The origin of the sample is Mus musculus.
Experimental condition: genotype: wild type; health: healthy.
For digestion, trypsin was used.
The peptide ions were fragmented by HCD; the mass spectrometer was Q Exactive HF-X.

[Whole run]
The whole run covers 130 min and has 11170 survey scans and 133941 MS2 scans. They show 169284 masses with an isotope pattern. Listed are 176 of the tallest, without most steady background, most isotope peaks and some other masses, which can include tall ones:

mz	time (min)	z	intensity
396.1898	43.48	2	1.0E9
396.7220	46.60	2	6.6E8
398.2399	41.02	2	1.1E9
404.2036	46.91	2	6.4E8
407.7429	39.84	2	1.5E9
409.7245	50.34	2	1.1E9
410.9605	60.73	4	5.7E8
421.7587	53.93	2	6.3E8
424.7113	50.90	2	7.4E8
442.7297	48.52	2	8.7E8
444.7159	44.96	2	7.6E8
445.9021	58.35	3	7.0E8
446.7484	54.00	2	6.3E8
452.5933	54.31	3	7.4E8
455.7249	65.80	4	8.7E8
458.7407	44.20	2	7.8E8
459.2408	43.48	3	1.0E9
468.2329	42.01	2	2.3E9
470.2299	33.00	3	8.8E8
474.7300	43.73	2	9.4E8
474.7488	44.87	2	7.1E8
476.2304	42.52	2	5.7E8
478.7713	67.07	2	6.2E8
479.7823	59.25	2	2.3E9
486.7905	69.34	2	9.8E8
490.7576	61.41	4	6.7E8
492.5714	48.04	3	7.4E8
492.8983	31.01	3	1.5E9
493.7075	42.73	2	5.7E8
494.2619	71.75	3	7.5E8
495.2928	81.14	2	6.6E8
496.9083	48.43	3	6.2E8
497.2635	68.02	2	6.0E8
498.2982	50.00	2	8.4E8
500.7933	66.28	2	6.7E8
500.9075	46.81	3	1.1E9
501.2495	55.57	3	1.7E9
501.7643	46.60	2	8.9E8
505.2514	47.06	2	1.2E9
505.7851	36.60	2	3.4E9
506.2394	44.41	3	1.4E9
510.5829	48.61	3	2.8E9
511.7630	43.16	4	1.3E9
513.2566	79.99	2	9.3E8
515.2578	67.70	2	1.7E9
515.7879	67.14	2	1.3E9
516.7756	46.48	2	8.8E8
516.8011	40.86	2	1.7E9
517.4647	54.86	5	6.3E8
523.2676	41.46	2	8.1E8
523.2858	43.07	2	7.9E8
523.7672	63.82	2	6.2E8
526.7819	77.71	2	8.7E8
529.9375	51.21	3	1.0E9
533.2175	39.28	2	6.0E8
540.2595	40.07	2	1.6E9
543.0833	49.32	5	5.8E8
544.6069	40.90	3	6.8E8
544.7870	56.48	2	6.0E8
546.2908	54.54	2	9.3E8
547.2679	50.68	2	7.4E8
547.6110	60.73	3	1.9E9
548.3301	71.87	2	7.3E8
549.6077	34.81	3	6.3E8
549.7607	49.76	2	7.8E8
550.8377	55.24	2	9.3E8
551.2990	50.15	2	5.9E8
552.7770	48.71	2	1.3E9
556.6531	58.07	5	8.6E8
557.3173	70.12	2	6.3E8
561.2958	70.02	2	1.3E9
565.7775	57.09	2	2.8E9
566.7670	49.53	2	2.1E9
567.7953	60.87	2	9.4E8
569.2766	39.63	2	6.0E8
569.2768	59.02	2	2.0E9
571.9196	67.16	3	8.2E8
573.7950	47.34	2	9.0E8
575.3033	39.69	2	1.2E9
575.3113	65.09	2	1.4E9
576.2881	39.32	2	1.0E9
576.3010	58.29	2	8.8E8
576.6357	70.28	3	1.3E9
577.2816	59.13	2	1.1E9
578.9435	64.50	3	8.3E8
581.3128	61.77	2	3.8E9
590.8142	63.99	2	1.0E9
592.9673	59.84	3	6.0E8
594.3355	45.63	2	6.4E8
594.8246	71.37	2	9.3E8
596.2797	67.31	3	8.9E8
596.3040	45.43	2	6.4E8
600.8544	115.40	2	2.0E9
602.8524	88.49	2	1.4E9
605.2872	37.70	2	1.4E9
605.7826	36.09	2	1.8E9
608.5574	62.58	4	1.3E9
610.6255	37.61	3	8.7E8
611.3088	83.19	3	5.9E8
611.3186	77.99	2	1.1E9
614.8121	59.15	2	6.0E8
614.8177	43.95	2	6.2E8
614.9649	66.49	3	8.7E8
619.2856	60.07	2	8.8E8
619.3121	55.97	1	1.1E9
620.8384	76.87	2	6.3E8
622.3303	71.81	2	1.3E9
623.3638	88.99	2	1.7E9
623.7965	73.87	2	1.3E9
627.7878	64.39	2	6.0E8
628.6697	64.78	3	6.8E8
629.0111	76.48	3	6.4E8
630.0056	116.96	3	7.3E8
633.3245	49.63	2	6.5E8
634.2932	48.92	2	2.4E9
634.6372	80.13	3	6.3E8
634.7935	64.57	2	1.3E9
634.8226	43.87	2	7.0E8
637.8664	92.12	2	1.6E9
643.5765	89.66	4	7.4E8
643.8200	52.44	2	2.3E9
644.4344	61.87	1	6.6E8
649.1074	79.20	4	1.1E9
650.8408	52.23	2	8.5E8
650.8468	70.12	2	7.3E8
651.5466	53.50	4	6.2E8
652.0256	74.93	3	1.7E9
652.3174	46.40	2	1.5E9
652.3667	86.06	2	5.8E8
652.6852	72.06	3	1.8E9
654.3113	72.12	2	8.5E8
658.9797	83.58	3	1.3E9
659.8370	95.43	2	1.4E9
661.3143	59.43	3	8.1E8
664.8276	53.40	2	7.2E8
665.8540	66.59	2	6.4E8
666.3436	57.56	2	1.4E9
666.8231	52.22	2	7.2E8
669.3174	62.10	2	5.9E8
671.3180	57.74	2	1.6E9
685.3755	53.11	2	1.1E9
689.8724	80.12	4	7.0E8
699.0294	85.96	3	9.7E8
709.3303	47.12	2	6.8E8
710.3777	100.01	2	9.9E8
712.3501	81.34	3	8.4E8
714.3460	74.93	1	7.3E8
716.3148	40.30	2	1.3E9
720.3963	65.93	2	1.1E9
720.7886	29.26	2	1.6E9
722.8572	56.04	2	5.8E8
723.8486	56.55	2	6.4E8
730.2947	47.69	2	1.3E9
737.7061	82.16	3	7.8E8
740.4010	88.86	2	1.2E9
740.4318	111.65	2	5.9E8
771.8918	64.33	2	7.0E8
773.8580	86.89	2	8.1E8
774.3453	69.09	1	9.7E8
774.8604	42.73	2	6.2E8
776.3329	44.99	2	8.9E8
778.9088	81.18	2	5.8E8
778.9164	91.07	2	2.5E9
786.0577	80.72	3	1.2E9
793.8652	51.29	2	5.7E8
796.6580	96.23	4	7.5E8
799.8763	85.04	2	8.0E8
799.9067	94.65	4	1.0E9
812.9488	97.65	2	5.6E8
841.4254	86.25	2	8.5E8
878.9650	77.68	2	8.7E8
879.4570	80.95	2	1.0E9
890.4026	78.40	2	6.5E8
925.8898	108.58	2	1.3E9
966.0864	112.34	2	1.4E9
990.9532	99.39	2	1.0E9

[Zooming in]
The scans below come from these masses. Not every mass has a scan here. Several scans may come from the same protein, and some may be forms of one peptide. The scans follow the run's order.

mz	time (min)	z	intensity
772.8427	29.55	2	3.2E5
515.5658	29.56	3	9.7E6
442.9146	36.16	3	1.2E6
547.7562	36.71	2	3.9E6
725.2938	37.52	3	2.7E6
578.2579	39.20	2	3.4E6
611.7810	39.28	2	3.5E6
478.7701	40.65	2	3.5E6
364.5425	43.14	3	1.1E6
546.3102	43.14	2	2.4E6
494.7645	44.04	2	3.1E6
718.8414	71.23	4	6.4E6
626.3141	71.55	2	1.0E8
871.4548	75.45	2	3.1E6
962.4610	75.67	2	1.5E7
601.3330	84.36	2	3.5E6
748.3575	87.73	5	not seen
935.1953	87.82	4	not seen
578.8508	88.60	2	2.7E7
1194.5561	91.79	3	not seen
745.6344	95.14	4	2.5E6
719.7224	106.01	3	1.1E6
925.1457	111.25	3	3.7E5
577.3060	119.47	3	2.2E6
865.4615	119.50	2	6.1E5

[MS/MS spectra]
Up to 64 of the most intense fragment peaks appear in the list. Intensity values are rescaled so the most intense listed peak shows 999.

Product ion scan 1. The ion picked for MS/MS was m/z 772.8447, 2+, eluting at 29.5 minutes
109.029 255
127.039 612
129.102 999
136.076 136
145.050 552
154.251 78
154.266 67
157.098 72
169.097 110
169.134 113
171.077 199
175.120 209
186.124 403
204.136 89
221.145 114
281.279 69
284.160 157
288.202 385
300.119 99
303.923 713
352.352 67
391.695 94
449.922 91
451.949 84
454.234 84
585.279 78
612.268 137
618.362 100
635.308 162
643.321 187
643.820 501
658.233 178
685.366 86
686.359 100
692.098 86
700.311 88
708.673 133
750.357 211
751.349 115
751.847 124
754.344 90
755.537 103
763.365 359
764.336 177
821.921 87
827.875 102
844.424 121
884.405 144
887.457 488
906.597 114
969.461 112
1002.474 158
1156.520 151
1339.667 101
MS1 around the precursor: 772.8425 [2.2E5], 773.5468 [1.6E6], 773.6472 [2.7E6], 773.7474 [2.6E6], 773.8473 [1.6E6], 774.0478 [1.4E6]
Assignments: y1+ (175.120) | y2+ (288.202) | y5+ (618.362) | y8+ (887.457) | y9+ (1002.474) | b3+ (300.119) | b6+ (658.233) | a2+ (157.098) | prec-NH3++ (764.336)
Putative peptide: SPDNEDPGDSKDIR (prob. 90%)
Source protein: Golgi phosphoprotein 3-like (Golph3l, Q8R088)

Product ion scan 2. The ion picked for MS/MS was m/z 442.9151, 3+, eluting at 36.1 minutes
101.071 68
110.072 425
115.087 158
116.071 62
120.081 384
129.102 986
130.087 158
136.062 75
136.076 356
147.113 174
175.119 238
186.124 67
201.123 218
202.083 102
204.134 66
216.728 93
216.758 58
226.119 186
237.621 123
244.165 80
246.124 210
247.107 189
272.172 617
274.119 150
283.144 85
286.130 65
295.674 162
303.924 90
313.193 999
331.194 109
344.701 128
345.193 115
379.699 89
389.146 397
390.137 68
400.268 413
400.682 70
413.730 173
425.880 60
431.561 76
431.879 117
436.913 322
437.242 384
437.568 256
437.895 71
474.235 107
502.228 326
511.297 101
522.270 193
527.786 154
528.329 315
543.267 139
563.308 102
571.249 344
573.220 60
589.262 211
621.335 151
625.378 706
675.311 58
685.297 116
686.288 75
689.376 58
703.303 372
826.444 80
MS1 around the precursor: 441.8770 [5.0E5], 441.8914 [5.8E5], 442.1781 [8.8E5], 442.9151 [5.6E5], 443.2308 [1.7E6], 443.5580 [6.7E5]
Assignments: y1+ (147.113) | y2+ (204.134) | y5+ (522.270) | y6+ (621.335) | y7++ (379.699) | y1-H2O+ (129.102) | y1-NH3+ (130.087) | y2-H2O+ (186.124) | b6-NH3+ (689.376) | b6-H2O++ (344.701) | b6-NH3++ (345.193) | a1+ (101.071) | prec-H2O+++ (436.913) | prec-NH3+++ (437.242) | Imm-H (110.072) | Imm-F (120.081)
Putative peptide: QNKVVHVNGFGK (prob. 90%)
Source protein: Dihydrolipoyl dehydrogenase, mitochondrial (Dld, O08749)

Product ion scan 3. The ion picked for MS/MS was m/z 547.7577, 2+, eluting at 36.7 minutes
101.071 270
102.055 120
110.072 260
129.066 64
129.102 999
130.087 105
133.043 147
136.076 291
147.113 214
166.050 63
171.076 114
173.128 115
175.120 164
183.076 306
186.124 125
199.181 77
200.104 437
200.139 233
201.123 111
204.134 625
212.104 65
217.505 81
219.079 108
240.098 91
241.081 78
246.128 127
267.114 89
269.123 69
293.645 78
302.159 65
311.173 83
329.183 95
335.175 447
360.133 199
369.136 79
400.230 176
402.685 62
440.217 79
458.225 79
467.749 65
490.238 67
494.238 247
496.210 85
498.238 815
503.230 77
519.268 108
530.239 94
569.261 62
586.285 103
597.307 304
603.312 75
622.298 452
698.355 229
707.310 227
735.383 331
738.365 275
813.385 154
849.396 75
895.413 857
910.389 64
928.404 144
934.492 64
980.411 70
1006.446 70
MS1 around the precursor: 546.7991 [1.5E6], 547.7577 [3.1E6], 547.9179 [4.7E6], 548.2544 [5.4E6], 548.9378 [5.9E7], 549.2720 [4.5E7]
Assignments: y1+ (175.120) | y4+ (494.238) | y5+ (622.298) | y6+ (735.383) | y7+ (895.413) | b2+ (200.104) | b3+ (360.133) | y8-NH3+ (1006.446) | y8-H2O++ (503.230) | b2-NH3+ (183.076) | int. QC[Carbamidomethyl]IQ (530.239) | Imm-Q (101.071) | Imm-C(cam) (133.043)
Putative peptide: AQC[Carbamidomethyl]IQSMTR (prob. 99%)
Source protein: Septin-4 (Septin4, P28661)
Likely co-fragmented peptide: AKEEQQDDTVYMGK, charge 3, m/z 547.92; its peaks: y1+ (147.113) | b2+ (200.139) | y2+ (204.134) | b3+ (329.183) | y3+ (335.175) | b4+ (458.225) | y4+ (498.238) | b5+ (586.285) | y5+ (597.307) | y6+ (698.355) | y7+ (813.385) | y8+ (928.404)

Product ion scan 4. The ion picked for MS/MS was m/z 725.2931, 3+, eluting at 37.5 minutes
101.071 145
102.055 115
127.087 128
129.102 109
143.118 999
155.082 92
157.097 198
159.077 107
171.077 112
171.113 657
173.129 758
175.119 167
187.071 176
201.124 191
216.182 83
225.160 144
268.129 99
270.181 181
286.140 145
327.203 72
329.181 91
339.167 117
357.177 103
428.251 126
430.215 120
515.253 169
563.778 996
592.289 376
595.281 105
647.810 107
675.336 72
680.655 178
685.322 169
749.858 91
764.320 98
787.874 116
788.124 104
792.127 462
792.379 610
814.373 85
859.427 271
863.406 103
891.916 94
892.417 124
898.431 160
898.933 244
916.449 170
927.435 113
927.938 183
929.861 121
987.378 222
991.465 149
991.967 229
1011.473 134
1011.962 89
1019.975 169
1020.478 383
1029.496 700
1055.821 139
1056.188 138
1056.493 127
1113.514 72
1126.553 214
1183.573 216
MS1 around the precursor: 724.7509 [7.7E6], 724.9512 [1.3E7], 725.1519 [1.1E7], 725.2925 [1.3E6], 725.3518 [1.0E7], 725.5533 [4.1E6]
Assignments: y1+ (175.119) | y12++ (764.320) | y15++ (929.861) | y16++ (987.378) | b2+ (201.124) | a2+ (173.129) | Imm-Q (101.071) | Imm-E (102.055)
Putative peptide: SLDSDESEDEDDDYQQKR (prob. 60%)
Source protein: 28 kDa heat- and acid-stable phosphoprotein (Pdap1, Q3UHX2), if the peptide is right

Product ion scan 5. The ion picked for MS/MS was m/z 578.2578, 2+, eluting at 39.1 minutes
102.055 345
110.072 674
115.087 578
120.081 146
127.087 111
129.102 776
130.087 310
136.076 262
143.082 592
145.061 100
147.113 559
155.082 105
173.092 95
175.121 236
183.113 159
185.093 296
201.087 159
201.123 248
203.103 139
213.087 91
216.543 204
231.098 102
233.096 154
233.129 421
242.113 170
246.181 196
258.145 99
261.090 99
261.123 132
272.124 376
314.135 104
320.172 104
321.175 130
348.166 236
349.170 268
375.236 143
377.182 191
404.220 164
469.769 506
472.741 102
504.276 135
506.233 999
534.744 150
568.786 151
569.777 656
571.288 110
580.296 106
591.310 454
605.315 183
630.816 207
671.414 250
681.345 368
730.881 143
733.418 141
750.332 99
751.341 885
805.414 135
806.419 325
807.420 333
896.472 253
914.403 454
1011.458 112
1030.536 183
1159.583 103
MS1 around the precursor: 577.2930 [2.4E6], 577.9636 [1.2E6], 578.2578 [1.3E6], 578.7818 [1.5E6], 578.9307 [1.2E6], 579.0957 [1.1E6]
Assignments: y1+ (175.121) | y3+ (375.236) | y4+ (504.276) | y5+ (591.310) | y6+ (751.341) | y7+ (914.403) | y8+ (1011.458) | y8++ (506.233) | y9++ (534.744) | b2+ (145.061) | b3+ (242.113) | Imm-E (102.055) | Imm-Y (136.076)
Putative peptide: SGPYC[Carbamidomethyl]SESIR (prob. 99%)
Source protein: Lysosomal Pro-X carboxypeptidase (Prcp, Q7TMR0)

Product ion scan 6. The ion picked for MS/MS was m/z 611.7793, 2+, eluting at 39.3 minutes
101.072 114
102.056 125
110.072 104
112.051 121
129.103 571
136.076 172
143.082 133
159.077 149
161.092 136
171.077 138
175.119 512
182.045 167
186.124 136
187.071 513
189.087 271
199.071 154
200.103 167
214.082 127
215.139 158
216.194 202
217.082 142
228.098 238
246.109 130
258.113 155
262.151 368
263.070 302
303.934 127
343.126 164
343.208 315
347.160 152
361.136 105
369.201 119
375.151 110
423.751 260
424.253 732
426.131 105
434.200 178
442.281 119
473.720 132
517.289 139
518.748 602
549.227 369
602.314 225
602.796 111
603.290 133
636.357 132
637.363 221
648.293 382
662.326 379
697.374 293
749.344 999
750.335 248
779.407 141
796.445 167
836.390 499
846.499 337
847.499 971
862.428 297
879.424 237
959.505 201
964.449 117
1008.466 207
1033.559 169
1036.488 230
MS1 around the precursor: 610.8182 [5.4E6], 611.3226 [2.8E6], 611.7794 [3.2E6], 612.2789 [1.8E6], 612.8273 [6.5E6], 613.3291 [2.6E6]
Assignments: y1+ (175.119) | y2+ (262.151) | y4+ (434.200) | y5+ (549.227) | y6+ (648.293) | y7+ (749.344) | y8+ (862.428) | b4+ (361.136) | b3-H2O+ (214.082) | b4-H2O+ (343.126) | Imm-E (102.056)
Putative peptide: GSSELTVDGDSR (prob. 99%)
Source protein: Transcriptional repressor p66 alpha (Gatad2a, Q8CHY6)
Likely co-fragmented peptide: DM[Oxidation]YVNTIGHR, charge 2, m/z 611.29; its peaks: b2+ (263.070) | y3+ (369.201) | b3+ (426.131) | y6+ (697.374) | y7+ (796.445) | y8+ (959.505)

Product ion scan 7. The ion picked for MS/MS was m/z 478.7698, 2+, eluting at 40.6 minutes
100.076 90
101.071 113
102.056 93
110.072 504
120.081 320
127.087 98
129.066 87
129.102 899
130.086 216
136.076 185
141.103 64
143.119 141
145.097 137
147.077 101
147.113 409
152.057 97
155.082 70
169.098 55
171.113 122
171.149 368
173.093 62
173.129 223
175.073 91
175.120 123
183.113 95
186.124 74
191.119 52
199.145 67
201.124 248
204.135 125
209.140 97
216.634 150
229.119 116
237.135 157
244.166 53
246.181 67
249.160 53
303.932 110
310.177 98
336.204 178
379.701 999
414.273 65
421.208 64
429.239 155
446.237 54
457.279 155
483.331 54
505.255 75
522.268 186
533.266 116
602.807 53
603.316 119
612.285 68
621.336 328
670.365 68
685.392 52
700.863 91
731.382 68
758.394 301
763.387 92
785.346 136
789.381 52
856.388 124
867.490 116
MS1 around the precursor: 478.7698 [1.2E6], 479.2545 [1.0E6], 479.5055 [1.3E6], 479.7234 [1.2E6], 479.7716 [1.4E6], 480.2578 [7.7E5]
Against scan 2, this peptide measures about 370.20 Da lighter. The peaks in common include scan 2's y1+, y2+, y5+, y6+ and y7++.
Assignments: y1+ (147.113) | y2+ (204.135) | y5+ (522.268) | y6+ (621.336) | y7+ (758.394) | y7++ (379.701) | y8++ (429.239) | b2+ (199.145) | b3+ (336.204) | y1-H2O+ (129.102) | y1-NH3+ (130.086) | y2-H2O+ (186.124) | a2+ (171.149) | int. VH-CO (209.140) | int. VH (237.135) | Imm-H (110.072) | Imm-F (120.081)
Putative peptide: VVHVNGFGK (prob. 99%)
Source protein: Dihydrolipoyl dehydrogenase, mitochondrial (Dld, O08749)

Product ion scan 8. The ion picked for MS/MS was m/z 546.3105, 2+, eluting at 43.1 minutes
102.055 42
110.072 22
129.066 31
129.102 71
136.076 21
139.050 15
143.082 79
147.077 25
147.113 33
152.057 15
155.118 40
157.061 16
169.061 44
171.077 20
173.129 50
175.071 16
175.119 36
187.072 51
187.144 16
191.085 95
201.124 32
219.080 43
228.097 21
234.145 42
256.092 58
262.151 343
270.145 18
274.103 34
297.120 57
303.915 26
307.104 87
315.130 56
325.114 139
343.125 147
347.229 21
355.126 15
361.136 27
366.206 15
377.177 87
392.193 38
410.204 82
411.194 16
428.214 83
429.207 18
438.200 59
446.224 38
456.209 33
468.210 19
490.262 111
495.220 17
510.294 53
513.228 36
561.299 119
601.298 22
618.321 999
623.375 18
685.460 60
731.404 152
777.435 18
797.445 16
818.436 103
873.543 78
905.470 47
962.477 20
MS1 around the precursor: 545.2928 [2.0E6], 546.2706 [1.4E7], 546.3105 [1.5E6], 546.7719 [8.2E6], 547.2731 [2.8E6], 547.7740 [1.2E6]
Assignments: y1+ (147.113) | y6+ (685.460) | y8+ (873.543) | b2+ (219.080) | y1-H2O+ (129.102) | a2+ (191.085)
Putative peptide: SMSTPVTLKK (prob. 90%)
Source protein: Acyl-coenzyme A thioesterase 9, mitochondrial (Acot9, Q9R0X4) (or a close relative)
Likely co-fragmented peptide: EGSSIGAIDSR, charge 2, m/z 546.27; its peaks: y1+ (175.119) | b2+ (187.072) | y2+ (262.151) | b3+ (274.103) | b4+ (361.136) | y3+ (377.177) | y4+ (490.262) | y5+ (561.299) | y6+ (618.321) | y7+ (731.404) | y8+ (818.436) | y9+ (905.470)

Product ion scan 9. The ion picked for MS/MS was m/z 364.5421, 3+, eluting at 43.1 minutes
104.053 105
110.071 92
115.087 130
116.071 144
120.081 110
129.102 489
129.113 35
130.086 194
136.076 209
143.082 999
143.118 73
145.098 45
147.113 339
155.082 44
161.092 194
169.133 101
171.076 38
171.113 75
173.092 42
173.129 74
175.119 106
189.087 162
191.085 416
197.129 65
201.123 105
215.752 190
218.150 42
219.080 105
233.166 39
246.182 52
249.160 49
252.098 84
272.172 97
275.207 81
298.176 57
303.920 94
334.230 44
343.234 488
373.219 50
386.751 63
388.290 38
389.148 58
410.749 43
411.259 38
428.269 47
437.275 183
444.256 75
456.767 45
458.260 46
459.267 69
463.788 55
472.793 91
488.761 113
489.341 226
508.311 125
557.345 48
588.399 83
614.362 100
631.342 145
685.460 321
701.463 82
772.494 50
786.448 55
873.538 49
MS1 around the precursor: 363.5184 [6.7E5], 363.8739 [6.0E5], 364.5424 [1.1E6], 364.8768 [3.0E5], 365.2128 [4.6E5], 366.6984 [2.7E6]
The same neutral mass as scan 8, at another charge and at about the same time. Shared peaks include scan 8's b2+, y1+, y6+ and y8+.
Assignments: y1+ (147.113) | y2+ (275.207) | y3+ (388.290) | y4+ (489.341) | y5+ (588.399) | y6+ (685.460) | y6++ (343.234) | y8+ (873.538) | y8++ (437.275) | b2+ (219.080) | y1-H2O+ (129.102) | y1-NH3+ (130.086) | y6-H2O++ (334.230) | y8-H2O++ (428.269) | b4-H2O+ (389.148) | a2+ (191.085) | int. TPV (298.176) | int. PVTL (411.259) | Imm-M (104.053)
Putative peptide: SMSTPVTLKK (prob. 98%)
Source protein: Acyl-coenzyme A thioesterase 9, mitochondrial (Acot9, Q9R0X4) (or a close relative)

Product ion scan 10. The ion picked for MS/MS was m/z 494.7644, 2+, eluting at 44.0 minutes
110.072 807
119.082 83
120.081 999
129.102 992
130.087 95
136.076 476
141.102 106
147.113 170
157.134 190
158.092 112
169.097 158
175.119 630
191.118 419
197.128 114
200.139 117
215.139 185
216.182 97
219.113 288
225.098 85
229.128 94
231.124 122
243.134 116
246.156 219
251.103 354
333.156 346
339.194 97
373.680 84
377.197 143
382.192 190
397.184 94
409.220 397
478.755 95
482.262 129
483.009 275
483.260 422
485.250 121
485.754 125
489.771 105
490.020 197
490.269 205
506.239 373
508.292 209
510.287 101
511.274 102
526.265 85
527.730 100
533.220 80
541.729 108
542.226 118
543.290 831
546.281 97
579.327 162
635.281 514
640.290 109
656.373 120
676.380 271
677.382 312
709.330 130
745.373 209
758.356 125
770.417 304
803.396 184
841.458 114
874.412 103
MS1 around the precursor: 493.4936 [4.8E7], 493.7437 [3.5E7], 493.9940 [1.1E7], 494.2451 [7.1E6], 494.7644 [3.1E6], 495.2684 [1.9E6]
Assignments: y1+ (147.113) | y6+ (656.373) | y7+ (770.417) | y8+ (841.458) | b2+ (219.113) | b3+ (333.156) | b5+ (543.290) | y1-H2O+ (129.102) | y1-NH3+ (130.087) | y2-H2O+ (200.139) | y7-NH3++ (377.197) | b5-NH3+ (526.265) | a2+ (191.118) | prec-H2O++ (485.754) | int. PNNA (397.184) | Imm-F (120.081)
Putative peptide: FANLPNNAK (prob. 99%)
Source protein: Tether containing UBX domain for GLUT4 (Aspscr1, Q8VBT9)
Likely co-fragmented peptide: KHNNC[Carbamidomethyl]MASHLTPAVYAR, charge 4, m/z 493.24; its peaks: y1+ (175.119) | y2+ (246.156) | y3+ (409.220) | y4+ (508.292) | y5+ (579.327) | y6+ (676.380)

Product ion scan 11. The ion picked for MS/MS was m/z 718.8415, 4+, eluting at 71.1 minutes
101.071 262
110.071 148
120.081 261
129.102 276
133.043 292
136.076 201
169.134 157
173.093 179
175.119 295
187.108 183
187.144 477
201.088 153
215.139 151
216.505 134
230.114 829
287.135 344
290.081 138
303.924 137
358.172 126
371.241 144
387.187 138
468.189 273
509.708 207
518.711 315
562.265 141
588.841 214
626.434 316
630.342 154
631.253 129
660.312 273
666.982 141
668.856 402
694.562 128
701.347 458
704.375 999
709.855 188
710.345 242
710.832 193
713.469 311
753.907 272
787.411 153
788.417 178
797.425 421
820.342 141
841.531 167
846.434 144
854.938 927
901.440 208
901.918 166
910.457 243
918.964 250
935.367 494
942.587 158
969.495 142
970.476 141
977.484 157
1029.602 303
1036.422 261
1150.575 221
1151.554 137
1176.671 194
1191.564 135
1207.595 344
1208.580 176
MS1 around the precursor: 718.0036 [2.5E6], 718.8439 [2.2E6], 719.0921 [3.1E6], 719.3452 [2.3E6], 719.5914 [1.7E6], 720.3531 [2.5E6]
Assignments: y1+ (175.119) | y5+ (626.434) | y6+ (713.469) | y7+ (841.531) | y9+ (1029.602) | y10+ (1176.671) | y10++ (588.841) | y11++ (668.856) | y12++ (704.375) | y13++ (753.907) | y14++ (797.425) | y15++ (854.938) | y16++ (918.964) | y17++ (969.495) | b2+ (215.139) | b3+ (371.241) | b5+ (660.312) | b6+ (820.342) | b7+ (935.367) | b7++ (468.189) | b8+ (1036.422) | b8++ (518.711) | y14-H2O++ (788.417) | y15-NH3++ (846.434) | y16-NH3++ (910.457) | b8-H2O++ (509.708) | b10-H2O++ (631.253) | a2+ (187.144) | int. SV (187.108) | int. TQ (230.114) | int. EC[Carbamidomethyl] (290.081) | Imm-Q (101.071) | Imm-F (120.081) | Imm-C(cam) (133.043)
Putative peptide: TLREC[Carbamidomethyl]C[Carbamidomethyl]DTQDSVAC[Carbamidomethyl]FSTQSPLLKR (prob. 99%)
Source protein: Vitamin D-binding protein (Gc, P21614)

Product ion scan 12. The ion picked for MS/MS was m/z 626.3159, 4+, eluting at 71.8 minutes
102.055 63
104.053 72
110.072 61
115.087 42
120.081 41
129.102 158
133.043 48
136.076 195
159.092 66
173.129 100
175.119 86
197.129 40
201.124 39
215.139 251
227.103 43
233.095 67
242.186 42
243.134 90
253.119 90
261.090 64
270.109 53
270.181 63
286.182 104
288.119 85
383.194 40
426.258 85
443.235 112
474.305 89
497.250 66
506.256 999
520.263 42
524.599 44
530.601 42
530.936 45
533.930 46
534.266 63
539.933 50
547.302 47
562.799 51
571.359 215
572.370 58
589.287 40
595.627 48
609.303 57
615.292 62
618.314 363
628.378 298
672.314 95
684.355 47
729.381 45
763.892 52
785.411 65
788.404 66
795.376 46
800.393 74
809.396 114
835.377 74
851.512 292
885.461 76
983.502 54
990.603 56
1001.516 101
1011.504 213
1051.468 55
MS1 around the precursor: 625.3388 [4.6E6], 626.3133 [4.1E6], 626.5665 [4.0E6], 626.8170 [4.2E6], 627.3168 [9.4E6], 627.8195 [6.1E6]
Assignments: y1+ (175.119) | y4+ (474.305) | y5+ (571.359) | y5++ (286.182) | y6+ (628.378) | y7+ (788.404) | y8+ (885.461) | y8++ (443.235) | b2+ (243.134) | b12++ (729.381) | b13++ (809.396) | b13+++ (539.933) | b13-H2O++ (800.393) | a1+ (102.055) | a2+ (215.139) | Imm-H (110.072) | Imm-C(cam) (133.043) | Imm-W (159.092)
Putative peptide: EILKWEALHAHEC[Carbamidomethyl]PC[Carbamidomethyl]GPSLVR (prob. 90%)
Source protein: Holocytochrome c-type synthase (Hccs, P53702)
Likely co-fragmented peptide: GVLFYGPPGC[Carbamidomethyl]GK, charge 2, m/z 626.31; its peaks: b3+ (270.181) | y6+ (615.292) | y7+ (672.314) | y8+ (835.377)

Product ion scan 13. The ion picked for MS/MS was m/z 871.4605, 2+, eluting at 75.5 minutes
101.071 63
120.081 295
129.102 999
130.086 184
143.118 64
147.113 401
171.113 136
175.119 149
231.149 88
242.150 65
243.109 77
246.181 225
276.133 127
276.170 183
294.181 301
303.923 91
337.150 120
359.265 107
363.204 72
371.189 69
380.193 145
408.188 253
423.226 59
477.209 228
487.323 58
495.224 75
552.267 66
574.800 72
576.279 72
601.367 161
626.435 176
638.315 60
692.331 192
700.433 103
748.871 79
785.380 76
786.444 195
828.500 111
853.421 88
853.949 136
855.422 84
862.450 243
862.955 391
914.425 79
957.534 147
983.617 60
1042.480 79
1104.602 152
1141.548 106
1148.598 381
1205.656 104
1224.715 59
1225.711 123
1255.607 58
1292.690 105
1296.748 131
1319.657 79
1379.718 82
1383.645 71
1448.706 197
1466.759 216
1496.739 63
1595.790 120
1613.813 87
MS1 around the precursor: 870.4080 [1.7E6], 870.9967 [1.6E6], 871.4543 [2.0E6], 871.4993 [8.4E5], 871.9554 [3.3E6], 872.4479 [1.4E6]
Assignments: y1+ (147.113) | y2+ (246.181) | y3+ (359.265) | y4+ (487.323) | y5+ (601.367) | y6+ (700.433) | y7+ (828.500) | y8+ (957.534) | y9+ (1104.602) | y10+ (1205.656) | y11+ (1292.690) | y12+ (1379.718) | y13+ (1466.759) | y14+ (1613.813) | b2+ (276.170) | b3+ (363.204) | b6+ (638.315) | b7+ (785.380) | b8+ (914.425) | b9+ (1042.480) | b10+ (1141.548) | b11+ (1255.607) | b12+ (1383.645) | b12++ (692.331) | b13+ (1496.739) | b13++ (748.871) | b14+ (1595.790) | y1-H2O+ (129.102) | y1-NH3+ (130.086) | prec-H2O++ (862.450) | prec-NH3++ (862.955) | int. QL (242.150) | int. NQ (243.109) | Imm-Q (101.071) | Imm-F (120.081)
Putative peptide: KFSSSTFEQVNQLVK (prob. 99%)
Source protein: Vitamin D-binding protein (Gc, P21614)

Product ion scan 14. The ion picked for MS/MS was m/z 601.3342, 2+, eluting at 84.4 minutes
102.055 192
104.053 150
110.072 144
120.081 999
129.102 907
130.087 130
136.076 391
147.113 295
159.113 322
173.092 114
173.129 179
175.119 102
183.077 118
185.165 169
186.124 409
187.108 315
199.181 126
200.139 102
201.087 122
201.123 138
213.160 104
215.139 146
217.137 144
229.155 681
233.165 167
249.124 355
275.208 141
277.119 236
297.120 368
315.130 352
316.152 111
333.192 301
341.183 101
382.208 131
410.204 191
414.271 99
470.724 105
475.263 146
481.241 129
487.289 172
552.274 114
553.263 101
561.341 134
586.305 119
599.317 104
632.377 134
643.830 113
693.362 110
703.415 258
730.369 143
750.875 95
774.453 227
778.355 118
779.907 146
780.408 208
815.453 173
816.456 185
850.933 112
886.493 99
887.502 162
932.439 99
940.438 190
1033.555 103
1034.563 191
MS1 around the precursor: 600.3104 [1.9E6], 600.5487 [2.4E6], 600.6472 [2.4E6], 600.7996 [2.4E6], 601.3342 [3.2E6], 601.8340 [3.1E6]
Assignments: y2+ (229.155) | y4+ (414.271) | y5+ (561.341) | y6+ (632.377) | y7+ (703.415) | y8+ (774.453) | b2+ (201.087) | b3+ (315.130) | b2-H2O+ (183.077) | b3-H2O+ (297.120) | b4-H2O+ (410.204) | b5-H2O+ (481.241) | b6-H2O+ (552.274) | b6-NH3+ (553.263) | a1+ (102.055) | a2+ (173.092) | int. FGK (333.192) | Imm-F (120.081)
Putative peptide: EANLAAAFGKPI (prob. 99%)
Source protein: Dihydrolipoyl dehydrogenase, mitochondrial (Dld, O08749)

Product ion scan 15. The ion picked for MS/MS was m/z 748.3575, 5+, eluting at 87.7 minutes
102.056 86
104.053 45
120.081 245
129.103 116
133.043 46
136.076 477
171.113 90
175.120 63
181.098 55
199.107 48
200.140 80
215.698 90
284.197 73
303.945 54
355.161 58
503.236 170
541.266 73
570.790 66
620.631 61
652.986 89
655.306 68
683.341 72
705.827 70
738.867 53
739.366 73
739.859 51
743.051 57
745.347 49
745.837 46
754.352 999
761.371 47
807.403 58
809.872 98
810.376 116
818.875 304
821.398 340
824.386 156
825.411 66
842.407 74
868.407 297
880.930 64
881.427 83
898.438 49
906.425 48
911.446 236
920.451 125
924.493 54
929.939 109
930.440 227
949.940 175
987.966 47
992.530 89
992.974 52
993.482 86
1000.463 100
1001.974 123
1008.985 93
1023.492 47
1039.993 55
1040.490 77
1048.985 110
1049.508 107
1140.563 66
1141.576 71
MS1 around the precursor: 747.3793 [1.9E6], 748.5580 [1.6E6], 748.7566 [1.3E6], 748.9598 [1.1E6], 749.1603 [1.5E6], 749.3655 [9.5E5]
Assignments: y1+ (175.120) | y10++ (655.306) | y11++ (705.827) | y12++ (754.352) | y12+++ (503.236) | y13++ (818.875) | y14++ (868.407) | y15++ (949.940) | y16++ (1000.463) | y17++ (1048.985) | b10+ (1140.563) | b10++ (570.790) | b12++ (683.341) | b14++ (821.398) | b16++ (920.451) | b17++ (1001.974) | y12-H2O++ (745.347) | y12-NH3++ (745.837) | y13-H2O++ (809.872) | y17-H2O++ (1039.993) | b13-H2O++ (738.867) | b16-H2O++ (911.446) | b17-H2O++ (992.974) | int. PT-CO (171.113) | int. PT-H2O (181.098) | int. PT (199.107) | int. PQE (355.161) | Imm-E (102.056) | Imm-M (104.053) | Imm-F (120.081) | Imm-C(cam) (133.043) | Imm-Y (136.076) | b13-H2O++ 13C (739.366) | y13-H2O++ 13C (810.376) | b17-H2O++ 13C (993.482) | y17-H2O++ 13C (1040.490) | b10+ 13C (1141.576)
Putative peptide: KLC[Carbamidomethyl]MAALSHQPQEFPTYVEPTNDEIC[Carbamidomethyl]EAFRR (prob. 90%)
Source protein: Vitamin D-binding protein (Gc, P21614)

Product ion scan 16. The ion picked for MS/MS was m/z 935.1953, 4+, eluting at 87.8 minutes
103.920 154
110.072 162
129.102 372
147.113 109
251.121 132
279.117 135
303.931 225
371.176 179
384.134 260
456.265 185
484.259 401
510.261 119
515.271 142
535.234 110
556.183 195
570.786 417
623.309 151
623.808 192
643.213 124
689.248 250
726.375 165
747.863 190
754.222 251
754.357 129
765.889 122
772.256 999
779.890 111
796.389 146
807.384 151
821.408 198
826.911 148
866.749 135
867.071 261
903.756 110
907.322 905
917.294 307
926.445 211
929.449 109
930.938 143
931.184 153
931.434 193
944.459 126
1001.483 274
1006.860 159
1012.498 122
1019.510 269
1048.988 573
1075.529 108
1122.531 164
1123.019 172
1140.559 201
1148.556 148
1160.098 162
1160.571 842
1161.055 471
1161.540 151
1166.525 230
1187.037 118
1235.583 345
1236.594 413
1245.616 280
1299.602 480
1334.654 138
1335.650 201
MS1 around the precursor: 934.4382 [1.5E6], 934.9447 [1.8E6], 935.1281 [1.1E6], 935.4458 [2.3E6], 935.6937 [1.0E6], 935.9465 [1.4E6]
The same neutral mass as scan 15, at another charge and at about the same time. The peaks in common include that scan's b10+, b10++, b14++, y12++ and y17++.
Assignments: y12++ (754.357) | y17++ (1048.988) | y18++ (1122.531) | y19++ (1187.037) | y21++ (1299.602) | y21+++ (866.749) | b9+ (1012.498) | b10+ (1140.559) | b10++ (570.786) | b13++ (747.863) | b14++ (821.408) | prec-NH3++++ (930.938) | Imm-H (110.072) | prec-NH3++++ 13C (931.184) | prec-NH3++++ 13C2 (931.434)
Putative peptide: KLC[Carbamidomethyl]MAALSHQPQEFPTYVEPTNDEIC[Carbamidomethyl]EAFRR (prob. 60%)
Source protein: Vitamin D-binding protein (Gc, P21614), if the peptide is right
Likely co-fragmented peptide: FMAGQVSFGPWYDHVK, charge 2, m/z 934.94; its peaks: y1+ (147.113) | b2+ (279.117) | b5+ (535.234) | y7+ (944.459) | y8+ (1001.483) | y9+ (1148.556) | y10+ (1235.583) | y11+ (1334.654)

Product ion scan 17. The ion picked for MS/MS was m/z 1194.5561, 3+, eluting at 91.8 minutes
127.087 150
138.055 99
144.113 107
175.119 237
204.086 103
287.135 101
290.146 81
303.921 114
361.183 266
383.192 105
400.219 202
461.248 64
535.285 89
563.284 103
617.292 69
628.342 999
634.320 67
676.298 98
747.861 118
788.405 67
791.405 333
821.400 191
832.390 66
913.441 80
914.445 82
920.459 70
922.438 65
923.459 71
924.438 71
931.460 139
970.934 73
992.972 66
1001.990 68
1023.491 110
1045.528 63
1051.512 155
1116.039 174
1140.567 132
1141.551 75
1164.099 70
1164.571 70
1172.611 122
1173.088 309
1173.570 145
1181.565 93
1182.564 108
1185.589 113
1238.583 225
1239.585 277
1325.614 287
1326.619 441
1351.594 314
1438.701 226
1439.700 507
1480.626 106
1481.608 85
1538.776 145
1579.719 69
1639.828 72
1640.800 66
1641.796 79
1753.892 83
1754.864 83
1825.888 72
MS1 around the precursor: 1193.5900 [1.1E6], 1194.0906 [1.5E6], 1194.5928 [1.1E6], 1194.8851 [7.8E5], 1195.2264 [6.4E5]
Relative to scan 15, the neutral mass is about 156.10 Da lighter. Shared peaks include that scan's b10+, b14++, b16++, b17++ and y1+. Moved by the same mass, divided by the ion's charge: that scan's y12++ to 676.298 (y11++ here), y17++ to 970.934 (y16++ here).
Assignments: y1+ (175.119) | y7+ (924.438) | y11+ (1351.594) | y11++ (676.298) | y12+ (1480.626) | y13+ (1579.719) | y16++ (970.934) | b7+ (788.405) | b10+ (1140.567) | b13++ (747.861) | b14+ (1641.796) | b14++ (821.400) | b16++ (920.459) | b17++ (1001.990) | b18++ (1051.512) | b19++ (1116.039) | b20++ (1164.571) | b17-H2O++ (992.972)
Putative peptide: KLC[Carbamidomethyl]MAALSHQPQEFPTYVEPTNDEIC[Carbamidomethyl]EAFR (prob. 90%)
Source protein: Vitamin D-binding protein (Gc, P21614)

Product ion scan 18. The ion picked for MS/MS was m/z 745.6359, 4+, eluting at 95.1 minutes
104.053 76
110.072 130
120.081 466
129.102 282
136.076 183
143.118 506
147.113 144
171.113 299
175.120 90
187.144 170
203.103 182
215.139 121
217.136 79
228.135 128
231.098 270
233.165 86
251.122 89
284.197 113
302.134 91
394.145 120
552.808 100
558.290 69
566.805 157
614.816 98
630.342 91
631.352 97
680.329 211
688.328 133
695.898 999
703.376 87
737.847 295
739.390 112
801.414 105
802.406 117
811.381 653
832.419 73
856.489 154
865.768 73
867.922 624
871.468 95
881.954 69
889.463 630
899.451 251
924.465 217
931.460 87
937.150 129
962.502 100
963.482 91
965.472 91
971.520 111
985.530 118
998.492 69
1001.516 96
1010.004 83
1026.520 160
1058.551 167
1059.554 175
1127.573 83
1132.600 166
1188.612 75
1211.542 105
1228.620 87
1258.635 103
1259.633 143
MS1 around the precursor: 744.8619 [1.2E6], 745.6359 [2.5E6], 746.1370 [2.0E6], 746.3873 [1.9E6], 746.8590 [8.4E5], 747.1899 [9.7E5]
Assignments: y1+ (147.113) | y8+ (889.463) | y9+ (1026.520) | y10+ (1127.573) | y11+ (1228.620) | y11++ (614.816) | y12++ (680.329) | y13++ (737.847) | y14++ (811.381) | y15++ (867.922) | y16++ (924.465) | y22+++ (865.768) | y23+++ (899.451) | y24+++ (937.150) | b2+ (171.113) | b3+ (284.197) | b9+ (985.530) | b10+ (1132.600) | b10++ (566.805) | y1-H2O+ (129.102) | b10-NH3++ (558.290) | a2+ (143.118) | int. LT-CO (187.144) | int. TT (203.103) | int. LT (215.139) | int. TE (231.098) | int. FDM (394.145) | Imm-M (104.053) | Imm-H (110.072) | Imm-F (120.081)
Putative peptide: GILTTEKQNFLLFDMTTHPVTNTTEK (prob. 99%)
Source protein: Golgi phosphoprotein 3-like (Golph3l, Q8R088)

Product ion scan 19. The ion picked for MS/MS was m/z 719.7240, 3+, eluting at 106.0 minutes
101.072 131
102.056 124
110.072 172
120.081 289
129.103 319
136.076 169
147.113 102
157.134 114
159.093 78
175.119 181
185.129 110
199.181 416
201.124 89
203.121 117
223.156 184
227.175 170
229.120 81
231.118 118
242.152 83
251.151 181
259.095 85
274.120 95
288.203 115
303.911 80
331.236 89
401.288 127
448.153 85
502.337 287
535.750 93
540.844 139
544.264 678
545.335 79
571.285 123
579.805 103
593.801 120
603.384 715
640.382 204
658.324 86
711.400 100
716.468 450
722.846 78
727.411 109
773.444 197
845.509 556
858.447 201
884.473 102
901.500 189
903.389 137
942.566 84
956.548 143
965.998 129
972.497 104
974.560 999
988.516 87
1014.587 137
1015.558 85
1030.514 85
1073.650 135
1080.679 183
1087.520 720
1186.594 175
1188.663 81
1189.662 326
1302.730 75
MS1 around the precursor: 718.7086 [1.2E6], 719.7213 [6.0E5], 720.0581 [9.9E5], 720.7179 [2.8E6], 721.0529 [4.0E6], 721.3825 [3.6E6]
Assignments: y1+ (147.113) | y3+ (331.236) | y5+ (545.335) | y7+ (773.444) | y8+ (901.500) | y9+ (1014.587) | y16++ (965.998) | b2+ (227.175) | y1-H2O+ (129.103) | y8-NH3+ (884.473) | a2+ (199.181) | Imm-Q (101.072) | Imm-E (102.056)
Putative peptide: LLC[Carbamidomethyl]EKLEEQLQDLDVALK (prob. 90%)
Source protein: Remodeling and spacing factor 1 (Rsf1, E9PWW9)

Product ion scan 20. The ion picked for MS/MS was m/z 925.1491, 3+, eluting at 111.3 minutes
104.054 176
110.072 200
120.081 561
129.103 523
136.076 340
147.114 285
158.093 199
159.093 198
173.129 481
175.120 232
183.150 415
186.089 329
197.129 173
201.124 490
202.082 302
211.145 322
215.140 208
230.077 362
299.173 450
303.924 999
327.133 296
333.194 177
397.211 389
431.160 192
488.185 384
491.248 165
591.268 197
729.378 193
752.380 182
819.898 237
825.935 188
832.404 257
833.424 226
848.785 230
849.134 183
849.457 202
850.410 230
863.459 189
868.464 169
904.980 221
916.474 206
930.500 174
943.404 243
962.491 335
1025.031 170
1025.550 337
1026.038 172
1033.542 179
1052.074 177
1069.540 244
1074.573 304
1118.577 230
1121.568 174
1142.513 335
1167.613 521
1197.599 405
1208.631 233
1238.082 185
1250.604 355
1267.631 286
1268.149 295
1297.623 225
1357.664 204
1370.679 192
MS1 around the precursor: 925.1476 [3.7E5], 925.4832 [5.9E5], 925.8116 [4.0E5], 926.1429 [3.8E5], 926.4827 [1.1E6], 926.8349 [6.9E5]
Assignments: y1+ (147.114) | y2+ (333.194) | y10+ (1297.623) | y17++ (1025.031) | y18++ (1074.573) | y20++ (1167.613) | y22+++ (848.785) | b2+ (230.077) | b3+ (327.133) | y1-H2O+ (129.103) | y15-NH3++ (916.474) | b11-NH3+ (1118.577) | a2+ (202.082) | int. PIGE (397.211) | Imm-M (104.054) | Imm-F (120.081) | Imm-W (159.093)
Putative peptide: NDPIGEVSIPLNKVDLTQMQTFWK (prob. 90%)
Source protein: Synaptotagmin-7 (Syt7, Q9R0N7)

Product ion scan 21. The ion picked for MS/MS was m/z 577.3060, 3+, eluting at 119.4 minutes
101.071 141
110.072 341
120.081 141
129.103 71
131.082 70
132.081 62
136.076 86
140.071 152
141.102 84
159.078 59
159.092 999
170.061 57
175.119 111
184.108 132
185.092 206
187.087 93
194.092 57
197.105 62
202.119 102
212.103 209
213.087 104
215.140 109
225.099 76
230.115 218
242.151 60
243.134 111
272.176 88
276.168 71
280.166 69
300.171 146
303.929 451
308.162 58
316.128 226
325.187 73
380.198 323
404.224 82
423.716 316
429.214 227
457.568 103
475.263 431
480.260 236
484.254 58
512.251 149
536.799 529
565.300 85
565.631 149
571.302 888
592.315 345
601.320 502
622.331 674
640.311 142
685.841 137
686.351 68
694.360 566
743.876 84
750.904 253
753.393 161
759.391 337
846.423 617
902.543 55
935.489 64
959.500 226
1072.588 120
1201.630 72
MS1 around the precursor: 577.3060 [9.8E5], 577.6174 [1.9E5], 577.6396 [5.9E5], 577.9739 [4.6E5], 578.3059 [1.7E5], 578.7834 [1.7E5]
Assignments: y1+ (175.119) | y2+ (276.168) | y3+ (404.224) | y4+ (475.263) | y5+ (622.331) | y6+ (759.391) | y6++ (380.198) | y7+ (846.423) | y7++ (423.716) | y8+ (959.500) | y8++ (480.260) | y9+ (1072.588) | y9++ (536.799) | y10+ (1201.630) | y10++ (601.320) | y11++ (694.360) | y12++ (750.904) | b2+ (230.115) | y10-H2O++ (592.315) | y11-NH3++ (685.841) | b2-H2O+ (212.103) | b2-NH3+ (213.087) | b3-H2O+ (325.187) | b4-NH3+ (512.251) | b5-H2O+ (640.311) | b6-H2O+ (753.393) | a1+ (101.071) | a2+ (202.119) | prec-H2O+++ (571.302) | int. SH-CO (197.105) | int. TL (215.140) | int. SH (225.099) | int. EL (243.134) | int. LW-CO (272.176) | int. LW (300.171) | int. WE (316.128) | int. LWE (429.214) | Imm-H (110.072) | Imm-F (120.081) | Imm-W (159.092)
Putative peptide: QTLWELLSHFAQTR (prob. 99%)
Source protein: Tether containing UBX domain for GLUT4 (Aspscr1, Q8VBT9)

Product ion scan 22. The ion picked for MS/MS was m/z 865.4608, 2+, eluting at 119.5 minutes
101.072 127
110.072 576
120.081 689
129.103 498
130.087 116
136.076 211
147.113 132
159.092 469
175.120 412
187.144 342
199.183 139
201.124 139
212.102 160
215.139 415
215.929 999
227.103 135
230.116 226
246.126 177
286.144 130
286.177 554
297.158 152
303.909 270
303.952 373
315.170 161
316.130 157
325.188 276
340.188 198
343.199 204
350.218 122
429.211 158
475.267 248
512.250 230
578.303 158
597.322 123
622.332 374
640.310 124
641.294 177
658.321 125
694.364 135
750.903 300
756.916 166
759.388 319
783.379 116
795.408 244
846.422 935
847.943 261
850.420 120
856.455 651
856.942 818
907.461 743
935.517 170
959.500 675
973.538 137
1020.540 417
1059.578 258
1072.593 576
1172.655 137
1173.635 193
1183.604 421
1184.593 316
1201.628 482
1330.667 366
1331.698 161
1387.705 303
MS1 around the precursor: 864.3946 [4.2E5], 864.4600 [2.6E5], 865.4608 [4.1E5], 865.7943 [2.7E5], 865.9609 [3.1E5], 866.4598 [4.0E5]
Same neutral mass as scan 21, in a different charge state and at about the same time. Shared peaks include that scan's y5+, y6+, y7+, y8+, y9+, y10+, y11++ and y12++.
Assignments: y1+ (175.120) | y4+ (475.267) | y5+ (622.332) | y6+ (759.388) | y7+ (846.422) | y8+ (959.500) | y9+ (1072.593) | y10+ (1201.628) | y11+ (1387.705) | y11++ (694.364) | y12++ (750.903) | b2+ (230.116) | b3+ (343.199) | b5+ (658.321) | y10-H2O+ (1183.604) | y10-NH3+ (1184.593) | b2-H2O+ (212.102) | b3-H2O+ (325.188) | b4-NH3+ (512.250) | b5-H2O+ (640.310) | b5-NH3+ (641.294) | a1+ (101.072) | prec-H2O++ (856.455) | prec-NH3++ (856.942) | int. TL-CO (187.144) | int. LS (201.124) | int. TL (215.139) | int. WE (316.130) | Imm-H (110.072) | Imm-F (120.081) | Imm-W (159.092)
Putative peptide: QTLWELLSHFAQTR (prob. 90%)
Source protein: Tether containing UBX domain for GLUT4 (Aspscr1, Q8VBT9)

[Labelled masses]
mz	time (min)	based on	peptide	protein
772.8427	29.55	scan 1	SPDNEDPGDSKDIR	Golph3l
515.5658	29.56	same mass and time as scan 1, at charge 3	SPDNEDPGDSKDIR	Golph3l
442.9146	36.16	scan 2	QNKVVHVNGFGK	Dld
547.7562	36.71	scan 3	AQC[Carbamidomethyl]IQSMTR	Septin4
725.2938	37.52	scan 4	SLDSDESEDEDDDYQQKR (uncertain)	Pdap1, if the peptide is right
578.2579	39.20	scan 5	SGPYC[Carbamidomethyl]SESIR	Prcp
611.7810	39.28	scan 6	GSSELTVDGDSR	Gatad2a
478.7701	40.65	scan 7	VVHVNGFGK	Dld
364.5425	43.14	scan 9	SMSTPVTLKK	Acot9 (or a close relative)
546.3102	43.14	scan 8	SMSTPVTLKK	Acot9 (or a close relative)
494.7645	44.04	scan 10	FANLPNNAK	Aspscr1
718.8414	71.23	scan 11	TLREC[Carbamidomethyl]C[Carbamidomethyl]DTQDSVAC[Carbamidomethyl]FSTQSPLLKR	Gc
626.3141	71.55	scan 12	EILKWEALHAHEC[Carbamidomethyl]PC[Carbamidomethyl]GPSLVR	Hccs
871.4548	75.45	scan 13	KFSSSTFEQVNQLVK	Gc
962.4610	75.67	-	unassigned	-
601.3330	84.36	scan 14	EANLAAAFGKPI	Dld
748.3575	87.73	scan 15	KLC[Carbamidomethyl]MAALSHQPQEFPTYVEPTNDEIC[Carbamidomethyl]EAFRR	Gc
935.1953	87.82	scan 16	KLC[Carbamidomethyl]MAALSHQPQEFPTYVEPTNDEIC[Carbamidomethyl]EAFRR (uncertain)	Gc, if the peptide is right
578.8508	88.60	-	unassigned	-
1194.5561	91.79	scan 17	KLC[Carbamidomethyl]MAALSHQPQEFPTYVEPTNDEIC[Carbamidomethyl]EAFR	Gc
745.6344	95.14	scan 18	GILTTEKQNFLLFDMTTHPVTNTTEK	Golph3l
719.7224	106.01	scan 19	LLC[Carbamidomethyl]EKLEEQLQDLDVALK	Rsf1
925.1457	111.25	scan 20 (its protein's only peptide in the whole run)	NDPIGEVSIPLNKVDLTQMQTFWK	Syt7 (rests on one peptide)
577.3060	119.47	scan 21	QTLWELLSHFAQTR	Aspscr1
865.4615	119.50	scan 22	QTLWELLSHFAQTR	Aspscr1

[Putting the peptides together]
- Scans 1 and 18: 2 peptides of Golgi phosphoprotein 3-like (Golph3l, Q8R088). These scans cover residues 32-45 and 171-196 of its 285 residues.
- Scans 2, 7 and 14: 3 peptides of Dihydrolipoyl dehydrogenase, mitochondrial (Dld, O08749). These scans cover residues 144-155 and 496-507 of its 509 residues.
- Scans 10, 21 and 22: 2 peptides of Tether containing UBX domain for GLUT4 (Aspscr1, Q8VBT9). These scans cover residues 67-75 and 112-125 of its 550 residues.
- Scans 11, 13, 15 and 17: 4 peptides of Vitamin D-binding protein (Gc, P21614). These scans cover residues 51-65, 120-150 and 371-394 of its 476 residues. Scan 16 may belong here too.